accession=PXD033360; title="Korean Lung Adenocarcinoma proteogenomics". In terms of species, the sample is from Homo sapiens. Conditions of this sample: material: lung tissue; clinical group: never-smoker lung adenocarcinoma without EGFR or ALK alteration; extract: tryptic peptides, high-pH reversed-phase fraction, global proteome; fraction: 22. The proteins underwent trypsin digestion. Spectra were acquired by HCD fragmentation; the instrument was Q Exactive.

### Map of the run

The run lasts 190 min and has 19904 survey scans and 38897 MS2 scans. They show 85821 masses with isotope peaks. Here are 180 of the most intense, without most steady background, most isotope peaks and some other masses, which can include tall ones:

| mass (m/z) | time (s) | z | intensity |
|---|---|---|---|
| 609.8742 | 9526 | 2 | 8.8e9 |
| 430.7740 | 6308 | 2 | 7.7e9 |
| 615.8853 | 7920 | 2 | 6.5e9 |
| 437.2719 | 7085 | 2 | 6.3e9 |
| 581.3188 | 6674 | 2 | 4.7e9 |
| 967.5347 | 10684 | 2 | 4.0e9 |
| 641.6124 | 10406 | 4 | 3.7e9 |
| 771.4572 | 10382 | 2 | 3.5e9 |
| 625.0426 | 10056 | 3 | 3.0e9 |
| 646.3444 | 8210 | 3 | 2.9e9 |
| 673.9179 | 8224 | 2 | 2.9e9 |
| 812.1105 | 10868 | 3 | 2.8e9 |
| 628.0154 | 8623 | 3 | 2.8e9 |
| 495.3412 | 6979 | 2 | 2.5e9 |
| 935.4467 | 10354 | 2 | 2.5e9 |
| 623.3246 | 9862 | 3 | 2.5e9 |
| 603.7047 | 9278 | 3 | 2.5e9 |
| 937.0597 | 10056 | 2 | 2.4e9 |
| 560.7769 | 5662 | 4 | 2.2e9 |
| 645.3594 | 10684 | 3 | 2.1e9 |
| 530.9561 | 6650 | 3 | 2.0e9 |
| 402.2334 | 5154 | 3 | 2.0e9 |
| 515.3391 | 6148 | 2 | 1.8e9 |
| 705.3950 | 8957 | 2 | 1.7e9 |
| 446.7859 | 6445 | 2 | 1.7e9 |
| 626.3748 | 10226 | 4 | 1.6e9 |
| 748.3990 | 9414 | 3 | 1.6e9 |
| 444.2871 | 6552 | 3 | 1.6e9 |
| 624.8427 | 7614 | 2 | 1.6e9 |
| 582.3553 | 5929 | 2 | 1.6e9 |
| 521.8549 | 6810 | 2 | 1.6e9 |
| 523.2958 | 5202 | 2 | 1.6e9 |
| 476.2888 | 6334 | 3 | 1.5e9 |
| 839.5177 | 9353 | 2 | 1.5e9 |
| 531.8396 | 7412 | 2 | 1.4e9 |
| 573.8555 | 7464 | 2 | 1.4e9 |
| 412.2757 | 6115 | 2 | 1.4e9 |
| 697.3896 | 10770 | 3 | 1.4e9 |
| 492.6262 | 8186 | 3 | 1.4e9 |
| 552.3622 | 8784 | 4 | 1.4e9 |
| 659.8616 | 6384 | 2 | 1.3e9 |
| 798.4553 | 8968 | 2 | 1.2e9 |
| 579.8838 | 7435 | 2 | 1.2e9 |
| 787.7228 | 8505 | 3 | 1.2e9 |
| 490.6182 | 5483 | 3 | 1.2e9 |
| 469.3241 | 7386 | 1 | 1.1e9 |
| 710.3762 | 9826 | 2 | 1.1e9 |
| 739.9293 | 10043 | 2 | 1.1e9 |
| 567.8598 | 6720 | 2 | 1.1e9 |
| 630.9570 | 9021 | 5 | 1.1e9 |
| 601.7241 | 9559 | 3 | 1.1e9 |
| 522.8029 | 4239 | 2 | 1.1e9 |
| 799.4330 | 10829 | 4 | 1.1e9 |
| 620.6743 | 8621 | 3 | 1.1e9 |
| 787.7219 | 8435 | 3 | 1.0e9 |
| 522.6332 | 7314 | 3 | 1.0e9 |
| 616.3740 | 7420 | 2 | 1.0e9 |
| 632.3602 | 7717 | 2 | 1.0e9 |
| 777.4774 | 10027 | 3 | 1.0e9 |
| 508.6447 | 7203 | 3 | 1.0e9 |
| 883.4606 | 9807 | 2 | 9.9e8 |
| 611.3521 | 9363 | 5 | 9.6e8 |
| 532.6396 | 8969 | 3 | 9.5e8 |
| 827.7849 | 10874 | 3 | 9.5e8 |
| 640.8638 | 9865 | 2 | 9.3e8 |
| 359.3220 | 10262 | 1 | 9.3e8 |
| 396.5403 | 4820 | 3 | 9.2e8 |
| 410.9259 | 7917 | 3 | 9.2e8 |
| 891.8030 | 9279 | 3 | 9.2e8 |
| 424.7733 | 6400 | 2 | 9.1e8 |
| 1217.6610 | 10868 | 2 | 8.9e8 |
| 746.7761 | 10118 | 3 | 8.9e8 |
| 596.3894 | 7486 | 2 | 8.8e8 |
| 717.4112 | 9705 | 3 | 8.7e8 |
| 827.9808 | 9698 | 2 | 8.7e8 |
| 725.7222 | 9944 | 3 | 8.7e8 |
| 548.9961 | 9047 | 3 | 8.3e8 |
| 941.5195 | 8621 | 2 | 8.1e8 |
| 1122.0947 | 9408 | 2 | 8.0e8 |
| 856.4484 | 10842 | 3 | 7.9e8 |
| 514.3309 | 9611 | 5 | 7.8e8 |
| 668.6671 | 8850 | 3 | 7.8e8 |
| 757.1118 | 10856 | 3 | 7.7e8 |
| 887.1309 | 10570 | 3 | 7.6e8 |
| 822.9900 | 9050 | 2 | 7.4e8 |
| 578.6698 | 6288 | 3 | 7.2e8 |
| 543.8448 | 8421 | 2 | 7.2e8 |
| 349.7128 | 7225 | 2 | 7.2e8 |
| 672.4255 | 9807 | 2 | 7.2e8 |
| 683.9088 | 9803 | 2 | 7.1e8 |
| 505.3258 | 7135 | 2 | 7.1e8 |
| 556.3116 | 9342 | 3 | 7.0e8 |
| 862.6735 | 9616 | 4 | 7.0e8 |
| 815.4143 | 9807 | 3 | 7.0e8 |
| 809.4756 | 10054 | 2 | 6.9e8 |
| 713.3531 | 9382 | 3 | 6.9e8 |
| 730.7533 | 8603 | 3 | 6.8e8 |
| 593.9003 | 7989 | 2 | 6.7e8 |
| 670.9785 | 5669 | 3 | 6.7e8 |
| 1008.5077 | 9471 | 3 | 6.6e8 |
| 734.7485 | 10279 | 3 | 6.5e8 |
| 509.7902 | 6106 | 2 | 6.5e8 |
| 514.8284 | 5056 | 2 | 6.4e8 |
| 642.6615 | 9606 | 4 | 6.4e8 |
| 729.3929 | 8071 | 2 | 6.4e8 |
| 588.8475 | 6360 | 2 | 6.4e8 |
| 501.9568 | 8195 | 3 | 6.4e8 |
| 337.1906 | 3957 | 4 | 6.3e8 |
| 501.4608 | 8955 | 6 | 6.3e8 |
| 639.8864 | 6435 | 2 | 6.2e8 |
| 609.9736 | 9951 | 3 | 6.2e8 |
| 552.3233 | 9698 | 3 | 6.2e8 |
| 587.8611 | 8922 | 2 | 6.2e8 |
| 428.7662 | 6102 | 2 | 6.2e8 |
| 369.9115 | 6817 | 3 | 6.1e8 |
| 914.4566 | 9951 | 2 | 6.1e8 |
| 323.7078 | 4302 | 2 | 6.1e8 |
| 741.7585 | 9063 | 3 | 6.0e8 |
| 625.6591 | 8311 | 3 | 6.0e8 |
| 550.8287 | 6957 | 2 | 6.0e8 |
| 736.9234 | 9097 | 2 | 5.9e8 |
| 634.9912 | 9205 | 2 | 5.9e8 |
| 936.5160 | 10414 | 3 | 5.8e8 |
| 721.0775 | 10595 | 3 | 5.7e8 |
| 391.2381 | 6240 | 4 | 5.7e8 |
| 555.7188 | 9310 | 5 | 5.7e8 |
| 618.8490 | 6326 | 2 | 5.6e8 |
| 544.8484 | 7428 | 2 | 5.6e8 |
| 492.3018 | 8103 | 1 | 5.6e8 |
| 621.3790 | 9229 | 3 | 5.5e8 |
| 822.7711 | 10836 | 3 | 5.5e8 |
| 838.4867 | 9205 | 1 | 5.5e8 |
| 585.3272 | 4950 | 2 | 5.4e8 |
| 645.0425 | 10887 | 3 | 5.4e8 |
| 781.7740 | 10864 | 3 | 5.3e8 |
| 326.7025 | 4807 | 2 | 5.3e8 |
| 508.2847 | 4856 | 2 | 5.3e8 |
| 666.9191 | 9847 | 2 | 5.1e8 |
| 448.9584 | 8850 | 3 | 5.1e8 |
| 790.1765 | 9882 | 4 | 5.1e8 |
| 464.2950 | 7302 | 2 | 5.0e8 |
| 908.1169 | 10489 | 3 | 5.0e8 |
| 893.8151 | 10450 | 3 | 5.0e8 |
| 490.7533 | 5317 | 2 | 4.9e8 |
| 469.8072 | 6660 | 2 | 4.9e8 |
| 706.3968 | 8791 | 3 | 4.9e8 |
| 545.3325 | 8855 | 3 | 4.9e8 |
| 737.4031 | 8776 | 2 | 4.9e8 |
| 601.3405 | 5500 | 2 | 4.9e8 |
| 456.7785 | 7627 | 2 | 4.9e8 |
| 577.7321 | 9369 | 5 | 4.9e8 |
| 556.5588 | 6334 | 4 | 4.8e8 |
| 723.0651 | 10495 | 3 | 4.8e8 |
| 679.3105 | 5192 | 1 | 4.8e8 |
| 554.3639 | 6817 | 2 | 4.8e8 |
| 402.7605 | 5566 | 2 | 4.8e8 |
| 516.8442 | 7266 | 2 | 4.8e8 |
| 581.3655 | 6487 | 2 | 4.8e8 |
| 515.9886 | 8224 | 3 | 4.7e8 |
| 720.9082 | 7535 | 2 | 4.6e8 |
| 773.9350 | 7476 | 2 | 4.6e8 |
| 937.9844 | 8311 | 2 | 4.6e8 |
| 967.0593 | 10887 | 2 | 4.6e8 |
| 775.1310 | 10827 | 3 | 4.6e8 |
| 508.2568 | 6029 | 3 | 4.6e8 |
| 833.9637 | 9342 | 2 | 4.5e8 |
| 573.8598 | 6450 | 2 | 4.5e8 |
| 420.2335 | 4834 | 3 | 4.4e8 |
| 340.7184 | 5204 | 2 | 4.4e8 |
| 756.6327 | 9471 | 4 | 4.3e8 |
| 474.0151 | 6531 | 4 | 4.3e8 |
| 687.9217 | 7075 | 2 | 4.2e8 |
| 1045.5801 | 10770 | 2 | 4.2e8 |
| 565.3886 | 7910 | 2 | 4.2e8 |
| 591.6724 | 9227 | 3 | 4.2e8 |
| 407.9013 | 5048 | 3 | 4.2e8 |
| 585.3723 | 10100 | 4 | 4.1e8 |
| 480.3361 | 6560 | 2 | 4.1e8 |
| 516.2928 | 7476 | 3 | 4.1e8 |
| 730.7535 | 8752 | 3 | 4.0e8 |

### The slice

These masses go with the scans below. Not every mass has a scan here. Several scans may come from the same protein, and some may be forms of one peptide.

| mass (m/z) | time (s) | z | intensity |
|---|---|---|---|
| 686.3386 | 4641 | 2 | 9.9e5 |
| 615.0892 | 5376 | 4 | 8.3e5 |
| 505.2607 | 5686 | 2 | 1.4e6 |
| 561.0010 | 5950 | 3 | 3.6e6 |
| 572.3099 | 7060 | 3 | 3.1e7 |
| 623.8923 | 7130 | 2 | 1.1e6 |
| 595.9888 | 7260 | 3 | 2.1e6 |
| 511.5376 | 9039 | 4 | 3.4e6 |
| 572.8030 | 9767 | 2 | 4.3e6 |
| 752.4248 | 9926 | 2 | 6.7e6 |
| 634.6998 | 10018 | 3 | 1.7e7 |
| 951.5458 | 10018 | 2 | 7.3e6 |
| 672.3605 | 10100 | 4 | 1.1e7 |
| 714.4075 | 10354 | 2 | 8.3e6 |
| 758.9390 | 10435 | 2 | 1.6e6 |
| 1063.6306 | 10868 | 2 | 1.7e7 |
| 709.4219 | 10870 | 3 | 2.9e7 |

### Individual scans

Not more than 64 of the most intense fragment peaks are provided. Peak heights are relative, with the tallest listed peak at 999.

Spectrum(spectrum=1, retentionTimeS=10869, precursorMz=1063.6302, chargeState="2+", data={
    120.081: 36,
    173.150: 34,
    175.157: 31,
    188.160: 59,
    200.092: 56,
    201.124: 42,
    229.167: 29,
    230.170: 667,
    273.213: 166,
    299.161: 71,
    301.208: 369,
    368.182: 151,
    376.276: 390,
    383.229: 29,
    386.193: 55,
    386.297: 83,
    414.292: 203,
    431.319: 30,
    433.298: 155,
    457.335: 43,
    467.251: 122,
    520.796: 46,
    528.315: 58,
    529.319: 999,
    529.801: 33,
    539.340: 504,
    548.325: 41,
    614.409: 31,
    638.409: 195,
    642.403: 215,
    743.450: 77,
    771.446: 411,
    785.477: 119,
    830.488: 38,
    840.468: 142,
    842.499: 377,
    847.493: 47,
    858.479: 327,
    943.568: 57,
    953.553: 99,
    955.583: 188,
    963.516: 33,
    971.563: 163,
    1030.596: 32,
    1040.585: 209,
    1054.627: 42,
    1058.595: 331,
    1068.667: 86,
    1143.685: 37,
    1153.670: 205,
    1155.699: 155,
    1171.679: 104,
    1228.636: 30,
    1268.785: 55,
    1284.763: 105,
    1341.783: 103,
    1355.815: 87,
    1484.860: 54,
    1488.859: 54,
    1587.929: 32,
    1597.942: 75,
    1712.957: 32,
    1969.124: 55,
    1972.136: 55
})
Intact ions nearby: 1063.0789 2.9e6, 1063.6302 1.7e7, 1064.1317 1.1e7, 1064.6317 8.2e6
Peptide: (+229.16)-ALDLESLSLLGFVYK(+229.16)
Probability correct: 99%
Alternatives: nothing close
Source protein: Antiviral innate immune response effector IFIT1 (IFIT1, P09914)
What each peak is:
376.276 → y1
539.340 → y2
638.409 → y3
785.477 → y4
842.499 → y5
955.583 → y6
1068.667 → y7
1155.699 → y8
1268.785 → y9
1355.815 → y10
1484.860 → y11
1597.942 → y12
1712.957 → y13
301.208 → b1
414.292 → b2
529.319 → b3
642.403 → b4
771.446 → b5
858.479 → b6
971.563 → b7
1058.595 → b8
1171.679 → b9
1284.763 → b10
1341.783 → b11
1488.859 → b12
1587.929 → b13
840.468 → b6-H2O
953.553 → b7-H2O
1040.585 → b8-H2O
1153.670 → b9-H2O
273.213 → a1
386.297 → a2
614.409 → a4
743.450 → a5
830.488 → a6
943.568 → a7
1030.596 → a8
1143.685 → a9
1054.627 → prec-H2O++
201.124 → internal-SL
120.081 → immonium F
230.170 → cleaved tag

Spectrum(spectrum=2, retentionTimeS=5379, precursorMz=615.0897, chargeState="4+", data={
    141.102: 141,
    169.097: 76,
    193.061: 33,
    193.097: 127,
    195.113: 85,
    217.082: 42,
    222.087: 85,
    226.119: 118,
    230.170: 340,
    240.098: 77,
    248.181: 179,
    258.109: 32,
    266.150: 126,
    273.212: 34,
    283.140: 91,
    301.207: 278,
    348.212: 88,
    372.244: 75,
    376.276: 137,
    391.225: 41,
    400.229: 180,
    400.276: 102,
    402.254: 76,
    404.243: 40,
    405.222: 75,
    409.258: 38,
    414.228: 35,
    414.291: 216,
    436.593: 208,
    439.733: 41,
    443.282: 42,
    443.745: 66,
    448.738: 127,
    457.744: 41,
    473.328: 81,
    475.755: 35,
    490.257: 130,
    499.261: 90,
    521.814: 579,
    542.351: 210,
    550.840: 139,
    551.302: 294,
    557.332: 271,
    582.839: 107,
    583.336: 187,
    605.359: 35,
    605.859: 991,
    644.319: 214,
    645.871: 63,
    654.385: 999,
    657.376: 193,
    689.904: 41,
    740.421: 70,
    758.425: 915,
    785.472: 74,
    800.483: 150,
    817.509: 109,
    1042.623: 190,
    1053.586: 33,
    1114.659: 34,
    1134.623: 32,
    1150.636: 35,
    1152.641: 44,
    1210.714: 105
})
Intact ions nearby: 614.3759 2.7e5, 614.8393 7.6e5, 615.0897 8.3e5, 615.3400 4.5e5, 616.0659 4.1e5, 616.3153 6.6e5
Peptide: (+229.16)-ALQDM(+15.99)SSTAPPAPQPSTRK(+229.16)
Probability correct: 90%
Alternatives: nothing close
Source protein: Phosphatidylinositol 3,4,5-trisphosphate 5-phosphatase 2 (INPPL1, O15357)
What each peak is:
376.276 → y1
817.509 → y5
409.258 → y5++
1042.623 → y7
521.814 → y7++
348.212 → y7+++
557.332 → y8++
1210.714 → y9
605.859 → y9++
404.243 → y9+++
654.385 → y10++
436.593 → y10+++
689.904 → y11++
740.421 → y12++
301.207 → b1
414.291 → b2
542.351 → b3
657.376 → b4
800.483 → y5-NH3
645.871 → y10-NH3++
273.212 → a1
141.102 → internal-AP-CO
169.097 → internal-AP
195.113 → internal-PP
226.119 → internal-PQ
266.150 → internal-APP
230.170 → cleaved tag

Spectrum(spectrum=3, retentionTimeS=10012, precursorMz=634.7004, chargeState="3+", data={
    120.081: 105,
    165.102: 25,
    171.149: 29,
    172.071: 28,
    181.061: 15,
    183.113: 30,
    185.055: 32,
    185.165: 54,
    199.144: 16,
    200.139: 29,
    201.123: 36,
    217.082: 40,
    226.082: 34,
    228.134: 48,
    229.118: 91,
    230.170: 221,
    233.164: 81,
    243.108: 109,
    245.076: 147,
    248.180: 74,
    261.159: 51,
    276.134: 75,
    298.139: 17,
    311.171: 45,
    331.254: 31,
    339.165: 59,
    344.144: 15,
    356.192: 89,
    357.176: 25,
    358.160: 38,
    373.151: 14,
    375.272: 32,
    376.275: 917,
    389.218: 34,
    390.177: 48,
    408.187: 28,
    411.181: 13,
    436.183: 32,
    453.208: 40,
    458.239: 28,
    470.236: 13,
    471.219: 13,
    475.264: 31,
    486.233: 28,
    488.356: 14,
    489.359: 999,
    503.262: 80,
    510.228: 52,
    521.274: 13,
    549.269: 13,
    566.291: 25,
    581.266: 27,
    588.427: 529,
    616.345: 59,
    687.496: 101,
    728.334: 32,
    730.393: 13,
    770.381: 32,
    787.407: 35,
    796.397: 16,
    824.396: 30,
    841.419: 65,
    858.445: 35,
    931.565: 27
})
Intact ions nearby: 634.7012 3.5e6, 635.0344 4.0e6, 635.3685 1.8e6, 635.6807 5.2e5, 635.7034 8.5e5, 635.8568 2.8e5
Peptide: IFQNLNGALDEVVLK(+229.16)
Probability correct: 99%
Alternatives: nothing close
Source protein: Multifunctional procollagen lysine hydroxylase and glycosyltransferase LH3 (PLOD3, O60568)
What each peak is:
376.275 → y1
489.359 → y2
588.427 → y3
687.496 → y4
931.565 → y6
261.159 → b2
389.218 → b3
503.262 → b4
616.345 → b5
730.393 → b6
787.407 → b7
858.445 → b8
486.233 → b4-NH3
770.381 → b7-NH3
841.419 → b8-NH3
233.164 → a2
475.264 → a4
171.149 → internal-VV-CO
172.071 → internal-NG
199.144 → internal-VV
200.139 → internal-NL-CO
201.123 → internal-LD-CO
217.082 → internal-DE-CO
228.134 → internal-NL
229.118 → internal-LD
243.108 → internal-QN
245.076 → internal-DE
276.134 → internal-FQ
344.144 → internal-DEV
356.192 → internal-QNL
357.176 → internal-GALD
358.160 → internal-LDE
390.177 → internal-FQN
470.236 → internal-QNLN
120.081 → immonium F
230.170 → cleaved tag

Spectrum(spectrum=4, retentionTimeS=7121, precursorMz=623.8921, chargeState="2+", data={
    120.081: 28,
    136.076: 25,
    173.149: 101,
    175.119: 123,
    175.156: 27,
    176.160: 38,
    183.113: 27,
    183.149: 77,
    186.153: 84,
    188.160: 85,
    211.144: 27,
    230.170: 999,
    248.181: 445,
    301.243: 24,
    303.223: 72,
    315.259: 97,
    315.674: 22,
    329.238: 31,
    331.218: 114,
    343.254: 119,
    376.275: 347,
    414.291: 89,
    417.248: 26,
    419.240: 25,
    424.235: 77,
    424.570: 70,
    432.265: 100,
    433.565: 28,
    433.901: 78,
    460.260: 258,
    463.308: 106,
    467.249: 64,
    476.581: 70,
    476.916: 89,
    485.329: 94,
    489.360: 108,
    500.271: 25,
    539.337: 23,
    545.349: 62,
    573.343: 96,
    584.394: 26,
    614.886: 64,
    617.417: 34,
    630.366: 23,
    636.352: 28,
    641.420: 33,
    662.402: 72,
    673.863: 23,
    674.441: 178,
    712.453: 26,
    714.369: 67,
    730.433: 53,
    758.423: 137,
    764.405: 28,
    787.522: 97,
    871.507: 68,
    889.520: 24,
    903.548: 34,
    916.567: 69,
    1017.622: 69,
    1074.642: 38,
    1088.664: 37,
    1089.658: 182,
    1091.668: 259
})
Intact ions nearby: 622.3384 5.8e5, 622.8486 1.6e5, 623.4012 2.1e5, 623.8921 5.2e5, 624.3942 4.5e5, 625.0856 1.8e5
Peptide: (+229.16)-TEIGQIK(+229.16)
Probability correct: 99%
Alternatives: nothing close
Source protein: Isoform IFT80-L of Intraflagellar transport protein 80 homolog (IFT80, Q9P2H3-3) (or a close relative)
What each peak is:
376.275 → y1
489.360 → y2
617.417 → y3
674.441 → y4
787.522 → y5
916.567 → y6
331.218 → b1
460.260 → b2
573.343 → b3
630.366 → b4
758.423 → b5
871.507 → b6
303.223 → a1
432.265 → a2
545.349 → a3
730.433 → a5
614.886 → prec-H2O++
230.170 → cleaved tag

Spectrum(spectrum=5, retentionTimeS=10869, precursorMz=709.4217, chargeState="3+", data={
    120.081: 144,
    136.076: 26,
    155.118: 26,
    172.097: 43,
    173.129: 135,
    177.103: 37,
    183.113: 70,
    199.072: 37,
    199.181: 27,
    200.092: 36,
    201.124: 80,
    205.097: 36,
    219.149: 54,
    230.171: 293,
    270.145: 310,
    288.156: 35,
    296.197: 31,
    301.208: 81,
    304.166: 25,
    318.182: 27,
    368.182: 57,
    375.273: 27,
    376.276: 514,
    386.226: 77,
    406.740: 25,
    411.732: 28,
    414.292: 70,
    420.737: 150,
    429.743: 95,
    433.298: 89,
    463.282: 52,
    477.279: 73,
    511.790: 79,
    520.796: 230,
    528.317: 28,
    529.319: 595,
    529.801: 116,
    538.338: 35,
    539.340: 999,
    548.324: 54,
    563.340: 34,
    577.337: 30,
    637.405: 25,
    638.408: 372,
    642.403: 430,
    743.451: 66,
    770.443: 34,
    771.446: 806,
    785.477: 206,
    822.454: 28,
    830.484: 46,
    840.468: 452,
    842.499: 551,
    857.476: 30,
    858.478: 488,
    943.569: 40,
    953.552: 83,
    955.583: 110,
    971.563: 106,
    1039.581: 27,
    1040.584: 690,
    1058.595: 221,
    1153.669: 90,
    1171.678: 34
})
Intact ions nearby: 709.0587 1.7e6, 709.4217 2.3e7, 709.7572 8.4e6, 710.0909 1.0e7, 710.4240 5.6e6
Same neutral mass as scan 1, at another charge and at about the same time. Shared peaks include scan 1's b8, b9, y1, y2, y3, y4, y5 and y6.
Peptide: (+229.16)-ALDLESLSLLGFVYK(+229.16)
Probability correct: 99%
Alternatives: nothing close
Source protein: Antiviral innate immune response effector IFIT1 (IFIT1, P09914)
What each peak is:
376.276 → y1
539.340 → y2
638.408 → y3
785.477 → y4
842.499 → y5
955.583 → y6
301.208 → b1
414.292 → b2
529.319 → b3
642.403 → b4
771.446 → b5
858.478 → b6
971.563 → b7
1058.595 → b8
1171.678 → b9
840.468 → b6-H2O
953.552 → b7-H2O
1040.584 → b8-H2O
1153.669 → b9-H2O
743.451 → a5
830.484 → a6
943.569 → a7
173.129 → internal-SL-CO
177.103 → internal-GF-CO
183.113 → internal-SL-H2O
201.124 → internal-SL
205.097 → internal-GF
270.145 → internal-SLS-H2O
288.156 → internal-SLS
304.166 → internal-GFV
318.182 → internal-LGF
120.081 → immonium F
136.076 → immonium Y
230.171 → cleaved tag

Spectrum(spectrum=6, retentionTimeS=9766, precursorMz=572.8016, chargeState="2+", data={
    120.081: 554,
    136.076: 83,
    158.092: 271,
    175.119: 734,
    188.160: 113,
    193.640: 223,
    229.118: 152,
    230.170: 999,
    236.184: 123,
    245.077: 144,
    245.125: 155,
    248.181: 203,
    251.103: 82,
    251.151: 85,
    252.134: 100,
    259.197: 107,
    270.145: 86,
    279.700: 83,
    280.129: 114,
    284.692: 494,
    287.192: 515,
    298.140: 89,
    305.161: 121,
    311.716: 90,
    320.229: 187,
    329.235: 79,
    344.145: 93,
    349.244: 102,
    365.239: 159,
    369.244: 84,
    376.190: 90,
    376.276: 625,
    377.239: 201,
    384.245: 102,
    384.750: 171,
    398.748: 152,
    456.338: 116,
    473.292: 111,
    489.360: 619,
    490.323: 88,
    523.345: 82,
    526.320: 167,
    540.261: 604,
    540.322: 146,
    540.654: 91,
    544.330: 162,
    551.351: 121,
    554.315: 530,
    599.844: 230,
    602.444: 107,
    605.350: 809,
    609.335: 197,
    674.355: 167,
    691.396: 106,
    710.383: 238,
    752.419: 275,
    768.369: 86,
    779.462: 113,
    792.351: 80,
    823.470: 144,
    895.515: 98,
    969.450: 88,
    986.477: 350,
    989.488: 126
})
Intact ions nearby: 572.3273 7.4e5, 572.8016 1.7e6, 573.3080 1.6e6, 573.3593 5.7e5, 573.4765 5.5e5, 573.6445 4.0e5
Peptide: (+229.16)-FIDFMSR
Probability correct: 95%
Alternatives: nothing close
Source protein: Alpha-actinin-4 (ACTN4, O43707) (or a close relative)
What each peak is:
175.119 → y1
540.261 → y4
768.369 → y6
377.239 → b1
490.323 → b2
605.350 → b3
752.419 → b4
158.092 → y1-NH3
245.125 → y2-NH3
349.244 → a1
376.190 → internal-IDF
120.081 → immonium F
230.170 → cleaved tag

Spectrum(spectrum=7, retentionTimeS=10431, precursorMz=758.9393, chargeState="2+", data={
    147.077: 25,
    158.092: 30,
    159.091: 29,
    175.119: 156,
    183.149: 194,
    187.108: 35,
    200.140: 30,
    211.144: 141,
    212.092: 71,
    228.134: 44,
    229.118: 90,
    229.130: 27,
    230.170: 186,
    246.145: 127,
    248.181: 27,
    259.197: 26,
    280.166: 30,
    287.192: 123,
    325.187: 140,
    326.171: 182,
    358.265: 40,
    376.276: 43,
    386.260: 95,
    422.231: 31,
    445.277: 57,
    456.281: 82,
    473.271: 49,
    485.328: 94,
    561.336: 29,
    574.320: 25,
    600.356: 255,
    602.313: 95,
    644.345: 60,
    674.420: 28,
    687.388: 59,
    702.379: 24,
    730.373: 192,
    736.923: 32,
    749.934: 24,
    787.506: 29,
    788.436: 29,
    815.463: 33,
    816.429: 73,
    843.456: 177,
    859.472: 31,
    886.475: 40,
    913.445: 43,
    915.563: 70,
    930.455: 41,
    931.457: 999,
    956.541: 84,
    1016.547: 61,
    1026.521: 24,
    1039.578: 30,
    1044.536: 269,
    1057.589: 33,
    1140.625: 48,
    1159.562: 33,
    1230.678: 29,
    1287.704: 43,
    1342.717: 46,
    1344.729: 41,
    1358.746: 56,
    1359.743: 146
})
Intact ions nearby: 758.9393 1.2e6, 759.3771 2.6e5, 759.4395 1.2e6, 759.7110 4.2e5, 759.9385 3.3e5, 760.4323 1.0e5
Peptide: (+229.16)-GWEQLLTTIAR
Probability correct: 99%
Alternatives: nothing close
Source protein: Alpha-actinin-4 (ACTN4, O43707) (or a close relative)
What each peak is:
175.119 → y1
561.336 → y5
674.420 → y6
787.506 → y7
915.563 → y8
1230.678 → y10
287.192 → b1
473.271 → b2
602.313 → b3
730.373 → b4
843.456 → b5
956.541 → b6
1057.589 → b7
158.092 → y1-NH3
229.130 → y2-NH3
1039.578 → b7-H2O
1140.625 → b8-H2O
259.197 → a1
445.277 → a2
574.320 → a3
702.379 → a4
815.463 → a5
749.934 → prec-H2O++
456.281 → internal-QLLT
159.091 → immonium W
230.170 → cleaved tag

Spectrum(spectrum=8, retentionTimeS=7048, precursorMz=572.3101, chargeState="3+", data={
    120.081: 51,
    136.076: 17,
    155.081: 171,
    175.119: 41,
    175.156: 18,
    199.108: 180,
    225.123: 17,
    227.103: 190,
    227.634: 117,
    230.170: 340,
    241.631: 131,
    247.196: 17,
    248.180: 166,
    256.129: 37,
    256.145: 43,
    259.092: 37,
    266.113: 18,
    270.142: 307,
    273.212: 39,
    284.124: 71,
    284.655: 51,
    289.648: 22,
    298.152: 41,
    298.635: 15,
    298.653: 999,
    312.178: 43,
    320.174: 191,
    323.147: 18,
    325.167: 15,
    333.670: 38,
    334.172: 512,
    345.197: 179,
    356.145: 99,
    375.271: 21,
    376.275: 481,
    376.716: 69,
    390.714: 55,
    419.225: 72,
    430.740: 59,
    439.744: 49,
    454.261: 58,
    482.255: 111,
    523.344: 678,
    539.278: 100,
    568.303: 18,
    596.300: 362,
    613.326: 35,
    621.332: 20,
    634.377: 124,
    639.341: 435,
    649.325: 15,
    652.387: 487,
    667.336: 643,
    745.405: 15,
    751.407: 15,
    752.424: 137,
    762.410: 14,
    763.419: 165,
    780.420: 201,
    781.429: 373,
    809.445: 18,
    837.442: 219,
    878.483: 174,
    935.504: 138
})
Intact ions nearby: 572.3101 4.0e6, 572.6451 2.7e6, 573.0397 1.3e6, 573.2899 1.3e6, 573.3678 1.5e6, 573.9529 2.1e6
Peptide: (+229.16)-DHGGALGPEEFK(+229.16)
Probability correct: 99%
Alternatives: nothing close
Source protein: Alpha-actinin-4 (ACTN4, O43707)
What each peak is:
376.275 → y1
523.344 → y2
652.387 → y3
781.429 → y4
878.483 → y5
439.744 → y5++
935.504 → y6
345.197 → b1
482.255 → b2
241.631 → b2++
539.278 → b3
270.142 → b3++
596.300 → b4
298.653 → b4++
667.336 → b5
334.172 → b5++
780.420 → b6
390.714 → b6++
837.442 → b7
419.225 → b7++
634.377 → y3-H2O
763.419 → y4-H2O
430.740 → y5-H2O++
289.648 → b4-H2O++
649.325 → b5-H2O
325.167 → b5-H2O++
762.410 → b6-H2O
454.261 → a2
568.303 → a4
639.341 → a5
752.424 → a6
809.445 → a7
155.081 → internal-GP
199.108 → internal-PE-CO
227.103 → internal-PE
259.092 → internal-EE
266.113 → internal-GPE-H2O
284.124 → internal-GPE
323.147 → internal-HGGA
356.145 → internal-PEE
120.081 → immonium F
230.170 → cleaved tag

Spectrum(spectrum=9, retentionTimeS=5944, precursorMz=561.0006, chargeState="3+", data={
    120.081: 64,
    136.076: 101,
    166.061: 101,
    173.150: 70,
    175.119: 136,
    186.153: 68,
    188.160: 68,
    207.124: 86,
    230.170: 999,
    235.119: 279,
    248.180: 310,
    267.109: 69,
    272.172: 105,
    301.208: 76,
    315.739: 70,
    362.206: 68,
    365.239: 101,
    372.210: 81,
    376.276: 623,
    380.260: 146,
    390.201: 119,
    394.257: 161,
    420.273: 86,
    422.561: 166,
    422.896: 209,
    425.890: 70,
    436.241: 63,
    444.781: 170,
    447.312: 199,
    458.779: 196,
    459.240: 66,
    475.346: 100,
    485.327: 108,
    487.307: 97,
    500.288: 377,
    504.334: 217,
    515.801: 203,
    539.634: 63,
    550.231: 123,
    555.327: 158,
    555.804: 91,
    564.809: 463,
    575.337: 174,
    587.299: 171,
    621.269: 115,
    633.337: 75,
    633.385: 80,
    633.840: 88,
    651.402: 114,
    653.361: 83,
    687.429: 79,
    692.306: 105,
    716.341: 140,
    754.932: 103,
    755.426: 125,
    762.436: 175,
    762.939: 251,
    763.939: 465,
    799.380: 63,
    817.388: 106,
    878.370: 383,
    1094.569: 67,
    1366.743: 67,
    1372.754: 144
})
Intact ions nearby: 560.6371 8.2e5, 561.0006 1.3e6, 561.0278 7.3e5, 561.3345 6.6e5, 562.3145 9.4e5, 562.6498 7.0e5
Peptide: (+229.16)-K(+229.16)AEENFQK(+229.16)
Probability correct: 99%
Alternatives: nothing close
Source protein: Antiviral innate immune response effector IFIT1 (IFIT1, P09914)
What each peak is:
376.276 → y1
504.334 → y2
651.402 → y3
1094.569 → y7
394.257 → b3++
458.779 → b4++
515.801 → b5++
653.361 → b7++
487.307 → y2-NH3
555.327 → prec-NH3+++
120.081 → immonium F
230.170 → cleaved tag

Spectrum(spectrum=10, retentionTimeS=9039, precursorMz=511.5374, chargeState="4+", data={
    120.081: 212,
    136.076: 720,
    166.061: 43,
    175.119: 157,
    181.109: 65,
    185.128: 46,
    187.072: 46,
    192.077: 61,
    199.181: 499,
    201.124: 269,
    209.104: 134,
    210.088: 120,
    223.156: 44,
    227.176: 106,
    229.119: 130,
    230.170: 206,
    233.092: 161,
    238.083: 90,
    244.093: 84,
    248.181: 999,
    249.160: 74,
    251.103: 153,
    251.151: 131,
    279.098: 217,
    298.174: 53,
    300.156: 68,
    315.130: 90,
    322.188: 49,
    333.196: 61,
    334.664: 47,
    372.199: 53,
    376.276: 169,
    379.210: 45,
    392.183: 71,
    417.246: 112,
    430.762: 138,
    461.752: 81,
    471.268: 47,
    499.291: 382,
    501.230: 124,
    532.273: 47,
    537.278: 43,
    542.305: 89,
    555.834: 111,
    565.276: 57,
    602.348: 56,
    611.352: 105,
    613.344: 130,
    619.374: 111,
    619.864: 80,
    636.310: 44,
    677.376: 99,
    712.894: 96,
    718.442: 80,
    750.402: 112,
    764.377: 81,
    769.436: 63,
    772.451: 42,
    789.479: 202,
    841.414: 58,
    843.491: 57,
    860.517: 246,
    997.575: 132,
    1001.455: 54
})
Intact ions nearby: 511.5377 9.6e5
Peptide: (+229.16)-DK(+229.16)SAHSEN(+0.98)PLEK(+229.16)
Probability correct: 90%
Alternatives: nothing close
Source protein: Centriole and centriolar satellite protein OFD1 (OFD1, O75665)
What each peak is:
376.276 → y1
789.479 → b3
860.517 → b4
430.762 → b4++
997.575 → b5
499.291 → b5++
333.196 → b5+++
772.451 → b3-NH3
843.491 → b4-NH3
230.170 → cleaved tag

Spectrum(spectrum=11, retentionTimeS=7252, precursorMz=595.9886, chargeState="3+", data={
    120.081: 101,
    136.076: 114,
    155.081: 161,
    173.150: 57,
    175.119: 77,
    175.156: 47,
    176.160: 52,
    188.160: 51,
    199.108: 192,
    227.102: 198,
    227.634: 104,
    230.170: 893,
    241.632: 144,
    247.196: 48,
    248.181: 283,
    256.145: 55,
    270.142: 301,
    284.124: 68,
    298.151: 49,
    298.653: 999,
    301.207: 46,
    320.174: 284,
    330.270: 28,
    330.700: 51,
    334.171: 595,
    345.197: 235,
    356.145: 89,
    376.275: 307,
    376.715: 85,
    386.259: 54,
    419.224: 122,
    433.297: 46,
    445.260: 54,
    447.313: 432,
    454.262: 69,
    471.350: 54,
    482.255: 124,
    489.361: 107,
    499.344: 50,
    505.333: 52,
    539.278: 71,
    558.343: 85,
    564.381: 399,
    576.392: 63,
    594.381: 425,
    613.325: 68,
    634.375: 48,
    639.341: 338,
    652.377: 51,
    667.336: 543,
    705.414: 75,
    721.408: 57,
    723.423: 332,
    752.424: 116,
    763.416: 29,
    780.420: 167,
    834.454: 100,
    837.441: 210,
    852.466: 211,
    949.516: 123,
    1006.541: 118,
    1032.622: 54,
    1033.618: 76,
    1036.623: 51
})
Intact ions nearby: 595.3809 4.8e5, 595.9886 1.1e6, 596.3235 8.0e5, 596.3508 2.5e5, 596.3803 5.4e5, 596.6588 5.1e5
Compared with scan 8, this peptide measures about 71.04 Da heavier. Shared peaks include scan 8's b3, b3++, b4++, b5, b5++, b6, b7 and b7++. Moved by the same mass: scan 8's y1 to 447.313 (y2 here), y2 to 594.381 (y3 here), y3 to 723.423 (y4 here), y4 to 852.466 (y5 here), y5 to 949.516 (y6 here).
Peptide: (+229.16)-DHGGALGPEEFK(+229.16)A
Probability correct: 99%
Alternatives: nothing close
Source protein: Alpha-actinin-4 (ACTN4, O43707)
What each peak is:
447.313 → y2
594.381 → y3
723.423 → y4
852.466 → y5
949.516 → y6
1006.541 → y7
345.197 → b1
482.255 → b2
241.632 → b2++
539.278 → b3
270.142 → b3++
298.653 → b4++
667.336 → b5
334.171 → b5++
780.420 → b6
837.441 → b7
419.224 → b7++
705.414 → y4-H2O
834.454 → y5-H2O
454.262 → a2
639.341 → a5
752.424 → a6
155.081 → internal-GP
199.108 → internal-PE-CO
227.102 → internal-PE
284.124 → internal-GPE
356.145 → internal-PEE
505.333 → internal-FK(+229.16)
634.375 → internal-EFK(+229.16)
763.416 → internal-EEFK(+229.16)
120.081 → immonium F
230.170 → cleaved tag

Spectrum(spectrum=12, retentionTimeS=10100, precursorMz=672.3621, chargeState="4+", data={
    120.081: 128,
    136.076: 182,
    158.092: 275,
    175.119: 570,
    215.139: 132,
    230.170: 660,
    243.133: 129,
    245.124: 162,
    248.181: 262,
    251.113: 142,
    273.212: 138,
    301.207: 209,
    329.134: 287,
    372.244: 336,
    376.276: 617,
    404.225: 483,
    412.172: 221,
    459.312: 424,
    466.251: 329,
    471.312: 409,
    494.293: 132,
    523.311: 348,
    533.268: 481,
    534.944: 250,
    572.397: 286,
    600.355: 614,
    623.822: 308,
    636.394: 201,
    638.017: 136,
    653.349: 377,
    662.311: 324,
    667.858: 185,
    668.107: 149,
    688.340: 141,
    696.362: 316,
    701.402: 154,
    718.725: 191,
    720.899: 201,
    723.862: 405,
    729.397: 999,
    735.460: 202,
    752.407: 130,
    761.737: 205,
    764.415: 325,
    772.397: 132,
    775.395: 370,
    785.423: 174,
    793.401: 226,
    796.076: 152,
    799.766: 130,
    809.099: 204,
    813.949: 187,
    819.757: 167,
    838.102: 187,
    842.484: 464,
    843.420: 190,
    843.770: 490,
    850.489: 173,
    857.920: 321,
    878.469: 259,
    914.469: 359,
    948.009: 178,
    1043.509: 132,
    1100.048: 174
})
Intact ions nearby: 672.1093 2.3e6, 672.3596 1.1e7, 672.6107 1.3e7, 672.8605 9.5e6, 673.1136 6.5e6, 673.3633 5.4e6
Peptide: (+229.16)-AAVEELLERAESVERLEEAASR
Probability correct: 99%
Alternatives: nothing close
Source protein: Tubulin-specific chaperone C (TBCC, Q15814)
What each peak is:
175.119 → y1
404.225 → y4
533.268 → y5
662.311 → y6
775.395 → y7
466.251 → y8++
623.822 → y11++
688.340 → y12++
723.862 → y13++
534.944 → y14+++
653.349 → y17+++
696.362 → y18+++
772.397 → y20+++
796.076 → y21+++
301.207 → b1
372.244 → b2
471.312 → b3
600.355 → b4
729.397 → b5
842.484 → b6
720.899 → b11++
764.415 → b12++
813.949 → b13++
878.469 → b14++
638.017 → b15+++
718.725 → b17+++
761.737 → b18+++
785.423 → b19+++
809.099 → b20+++
838.102 → b21+++
158.092 → y1-NH3
245.124 → y2-NH3
914.469 → y8-NH3
1043.509 → y9-NH3
793.401 → y14-NH3++
857.920 → y15-NH3++
1100.048 → y19-NH3++
948.009 → b15-NH3++
273.212 → a1
701.402 → a5
667.858 → prec-H2O++++
668.107 → prec-NH3++++
215.139 → internal-EL-CO
243.133 → internal-EL
230.170 → cleaved tag

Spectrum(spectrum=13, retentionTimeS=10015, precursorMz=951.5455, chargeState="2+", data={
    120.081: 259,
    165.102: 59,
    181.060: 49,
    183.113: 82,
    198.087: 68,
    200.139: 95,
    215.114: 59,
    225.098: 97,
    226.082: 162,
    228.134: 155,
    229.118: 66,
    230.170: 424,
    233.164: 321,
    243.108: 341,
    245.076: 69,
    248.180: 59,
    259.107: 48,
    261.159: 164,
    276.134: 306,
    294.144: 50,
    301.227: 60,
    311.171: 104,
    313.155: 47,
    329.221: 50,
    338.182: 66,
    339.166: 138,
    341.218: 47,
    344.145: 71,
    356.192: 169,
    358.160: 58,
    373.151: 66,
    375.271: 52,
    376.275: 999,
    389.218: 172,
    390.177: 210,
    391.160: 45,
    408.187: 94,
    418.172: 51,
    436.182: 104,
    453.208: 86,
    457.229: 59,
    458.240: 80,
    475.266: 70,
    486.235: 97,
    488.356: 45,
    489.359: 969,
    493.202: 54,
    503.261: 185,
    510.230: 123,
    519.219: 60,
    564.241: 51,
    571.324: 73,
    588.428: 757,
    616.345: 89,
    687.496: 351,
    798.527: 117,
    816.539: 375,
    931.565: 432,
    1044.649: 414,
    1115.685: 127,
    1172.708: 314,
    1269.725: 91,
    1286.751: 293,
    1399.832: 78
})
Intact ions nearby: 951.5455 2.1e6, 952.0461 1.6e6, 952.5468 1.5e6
The same neutral mass as scan 3, at another charge and at about the same time. Shared peaks include scan 3's b3, b4, b5, y1, y2, y3, y4 and y6.
Peptide: IFQNLNGALDEVVLK(+229.16)
Probability correct: 99%
Alternatives: nothing close
Source protein: Multifunctional procollagen lysine hydroxylase and glycosyltransferase LH3 (PLOD3, O60568)
What each peak is:
376.275 → y1
489.359 → y2
588.428 → y3
687.496 → y4
816.539 → y5
931.565 → y6
1044.649 → y7
1115.685 → y8
1172.708 → y9
1286.751 → y10
1399.832 → y11
261.159 → b2
389.218 → b3
503.261 → b4
616.345 → b5
798.527 → y5-H2O
1269.725 → y10-NH3
486.235 → b4-NH3
233.164 → a2
475.266 → a4
200.139 → internal-NL-CO
215.114 → internal-QN-CO
228.134 → internal-NL
229.118 → internal-LD
243.108 → internal-QN
245.076 → internal-DE
276.134 → internal-FQ
344.145 → internal-DEV
356.192 → internal-QNL
358.160 → internal-LDE
390.177 → internal-FQN
457.229 → internal-LDEV
120.081 → immonium F
230.170 → cleaved tag

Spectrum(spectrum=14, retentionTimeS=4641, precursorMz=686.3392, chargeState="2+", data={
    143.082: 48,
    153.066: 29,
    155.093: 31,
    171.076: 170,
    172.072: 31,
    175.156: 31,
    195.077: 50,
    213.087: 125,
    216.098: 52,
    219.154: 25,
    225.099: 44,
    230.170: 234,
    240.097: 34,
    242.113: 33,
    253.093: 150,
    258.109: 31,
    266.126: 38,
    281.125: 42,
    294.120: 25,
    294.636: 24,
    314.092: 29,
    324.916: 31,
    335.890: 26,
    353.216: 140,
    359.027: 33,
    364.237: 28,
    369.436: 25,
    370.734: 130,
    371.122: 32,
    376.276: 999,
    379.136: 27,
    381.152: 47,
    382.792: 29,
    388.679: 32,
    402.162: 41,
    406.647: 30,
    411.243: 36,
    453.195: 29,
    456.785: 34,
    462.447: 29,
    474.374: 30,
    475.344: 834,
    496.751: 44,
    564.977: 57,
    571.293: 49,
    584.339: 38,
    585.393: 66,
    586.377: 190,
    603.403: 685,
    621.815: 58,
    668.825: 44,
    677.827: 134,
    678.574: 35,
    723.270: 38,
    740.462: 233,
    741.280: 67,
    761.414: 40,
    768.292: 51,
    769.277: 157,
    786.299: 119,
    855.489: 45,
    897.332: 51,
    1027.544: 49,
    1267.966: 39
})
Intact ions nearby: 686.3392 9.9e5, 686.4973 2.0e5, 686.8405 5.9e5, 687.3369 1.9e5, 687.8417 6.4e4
Peptide: (+42.01)-STNGDDHQVK(+229.16)
Probability correct: 99%
Alternatives: nothing close
Source protein: Antiviral innate immune response effector IFIT1 (IFIT1, P09914)
What each peak is:
376.276 → y1
475.344 → y2
603.403 → y3
740.462 → y4
855.489 → y5
1027.544 → y7
571.293 → y8++
621.815 → y9++
402.162 → b4
769.277 → b7
897.332 → b8
585.393 → y3-H2O
586.377 → y3-NH3
213.087 → b2-H2O
741.280 → a7
677.827 → prec-NH3++
172.072 → internal-NG
216.098 → internal-TN
225.099 → internal-DH-CO
253.093 → internal-DH
266.126 → internal-HQ
381.152 → internal-DHQ
230.170 → cleaved tag

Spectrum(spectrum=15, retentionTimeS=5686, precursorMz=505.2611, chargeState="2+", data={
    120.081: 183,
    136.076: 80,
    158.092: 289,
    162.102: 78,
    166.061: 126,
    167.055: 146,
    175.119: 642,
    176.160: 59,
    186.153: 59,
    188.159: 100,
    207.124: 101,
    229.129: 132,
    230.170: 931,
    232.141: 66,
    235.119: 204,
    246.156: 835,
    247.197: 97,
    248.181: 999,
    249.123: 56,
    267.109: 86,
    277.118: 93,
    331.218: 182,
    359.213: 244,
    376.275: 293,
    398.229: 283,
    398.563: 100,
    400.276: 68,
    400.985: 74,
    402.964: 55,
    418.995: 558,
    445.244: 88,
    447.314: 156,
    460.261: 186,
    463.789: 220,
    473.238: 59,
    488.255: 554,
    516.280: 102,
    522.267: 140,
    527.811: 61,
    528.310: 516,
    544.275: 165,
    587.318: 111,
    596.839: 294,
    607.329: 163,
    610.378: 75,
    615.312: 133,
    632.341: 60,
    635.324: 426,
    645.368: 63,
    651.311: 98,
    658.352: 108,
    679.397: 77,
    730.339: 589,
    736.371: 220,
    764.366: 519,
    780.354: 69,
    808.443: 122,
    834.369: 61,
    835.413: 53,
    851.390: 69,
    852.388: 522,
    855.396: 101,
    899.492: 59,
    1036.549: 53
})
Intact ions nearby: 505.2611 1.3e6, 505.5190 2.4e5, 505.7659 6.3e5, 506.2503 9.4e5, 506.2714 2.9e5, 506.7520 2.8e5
Peptide: no reliable match

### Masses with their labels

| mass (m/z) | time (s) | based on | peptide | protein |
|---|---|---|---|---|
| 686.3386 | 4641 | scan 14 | (+42.01)-STNGDDHQVK(+229.16) | IFIT1 |
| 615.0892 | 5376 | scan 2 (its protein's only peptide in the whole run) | (+229.16)-ALQDM(+15.99)SSTAPPAPQPSTRK(+229.16) | INPPL1 (rests on one peptide) |
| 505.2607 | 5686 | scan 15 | unassigned | - |
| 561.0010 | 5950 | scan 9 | (+229.16)-K(+229.16)AEENFQK(+229.16) | IFIT1 |
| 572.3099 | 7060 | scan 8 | (+229.16)-DHGGALGPEEFK(+229.16) | ACTN4 |
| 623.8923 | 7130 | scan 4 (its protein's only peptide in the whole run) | (+229.16)-TEIGQIK(+229.16) | IFT80 (or a close relative) (rests on one peptide) |
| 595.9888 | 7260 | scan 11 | (+229.16)-DHGGALGPEEFK(+229.16)A | ACTN4 |
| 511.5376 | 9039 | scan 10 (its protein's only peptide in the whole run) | (+229.16)-DK(+229.16)SAHSEN(+0.98)PLEK(+229.16) | OFD1 (rests on one peptide) |
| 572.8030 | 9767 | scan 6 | (+229.16)-FIDFMSR | ACTN4 (or a close relative) |
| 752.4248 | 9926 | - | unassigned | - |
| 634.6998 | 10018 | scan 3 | IFQNLNGALDEVVLK(+229.16) | PLOD3 |
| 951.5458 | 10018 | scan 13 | IFQNLNGALDEVVLK(+229.16) | PLOD3 |
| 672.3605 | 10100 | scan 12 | (+229.16)-AAVEELLERAESVERLEEAASR | TBCC |
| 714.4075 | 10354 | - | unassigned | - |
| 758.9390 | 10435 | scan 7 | (+229.16)-GWEQLLTTIAR | ACTN4 (or a close relative) |
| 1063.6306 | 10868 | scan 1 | (+229.16)-ALDLESLSLLGFVYK(+229.16) | IFIT1 |
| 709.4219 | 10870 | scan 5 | (+229.16)-ALDLESLSLLGFVYK(+229.16) | IFIT1 |

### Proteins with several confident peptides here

- Scans 1, 5, 9 and 14: 3 peptides of Antiviral innate immune response effector IFIT1 (IFIT1, P09914). These scans cover residues 2-11, 358-365 and 434-448 of its 478 residues.
- Scans 6, 7, 8 and 11: 4 peptides of Alpha-actinin-4 (ACTN4, O43707). These scans cover residues 735-745, 780-792 and 831-837 of its 911 residues. 2 of the peptides could also come from a close relative.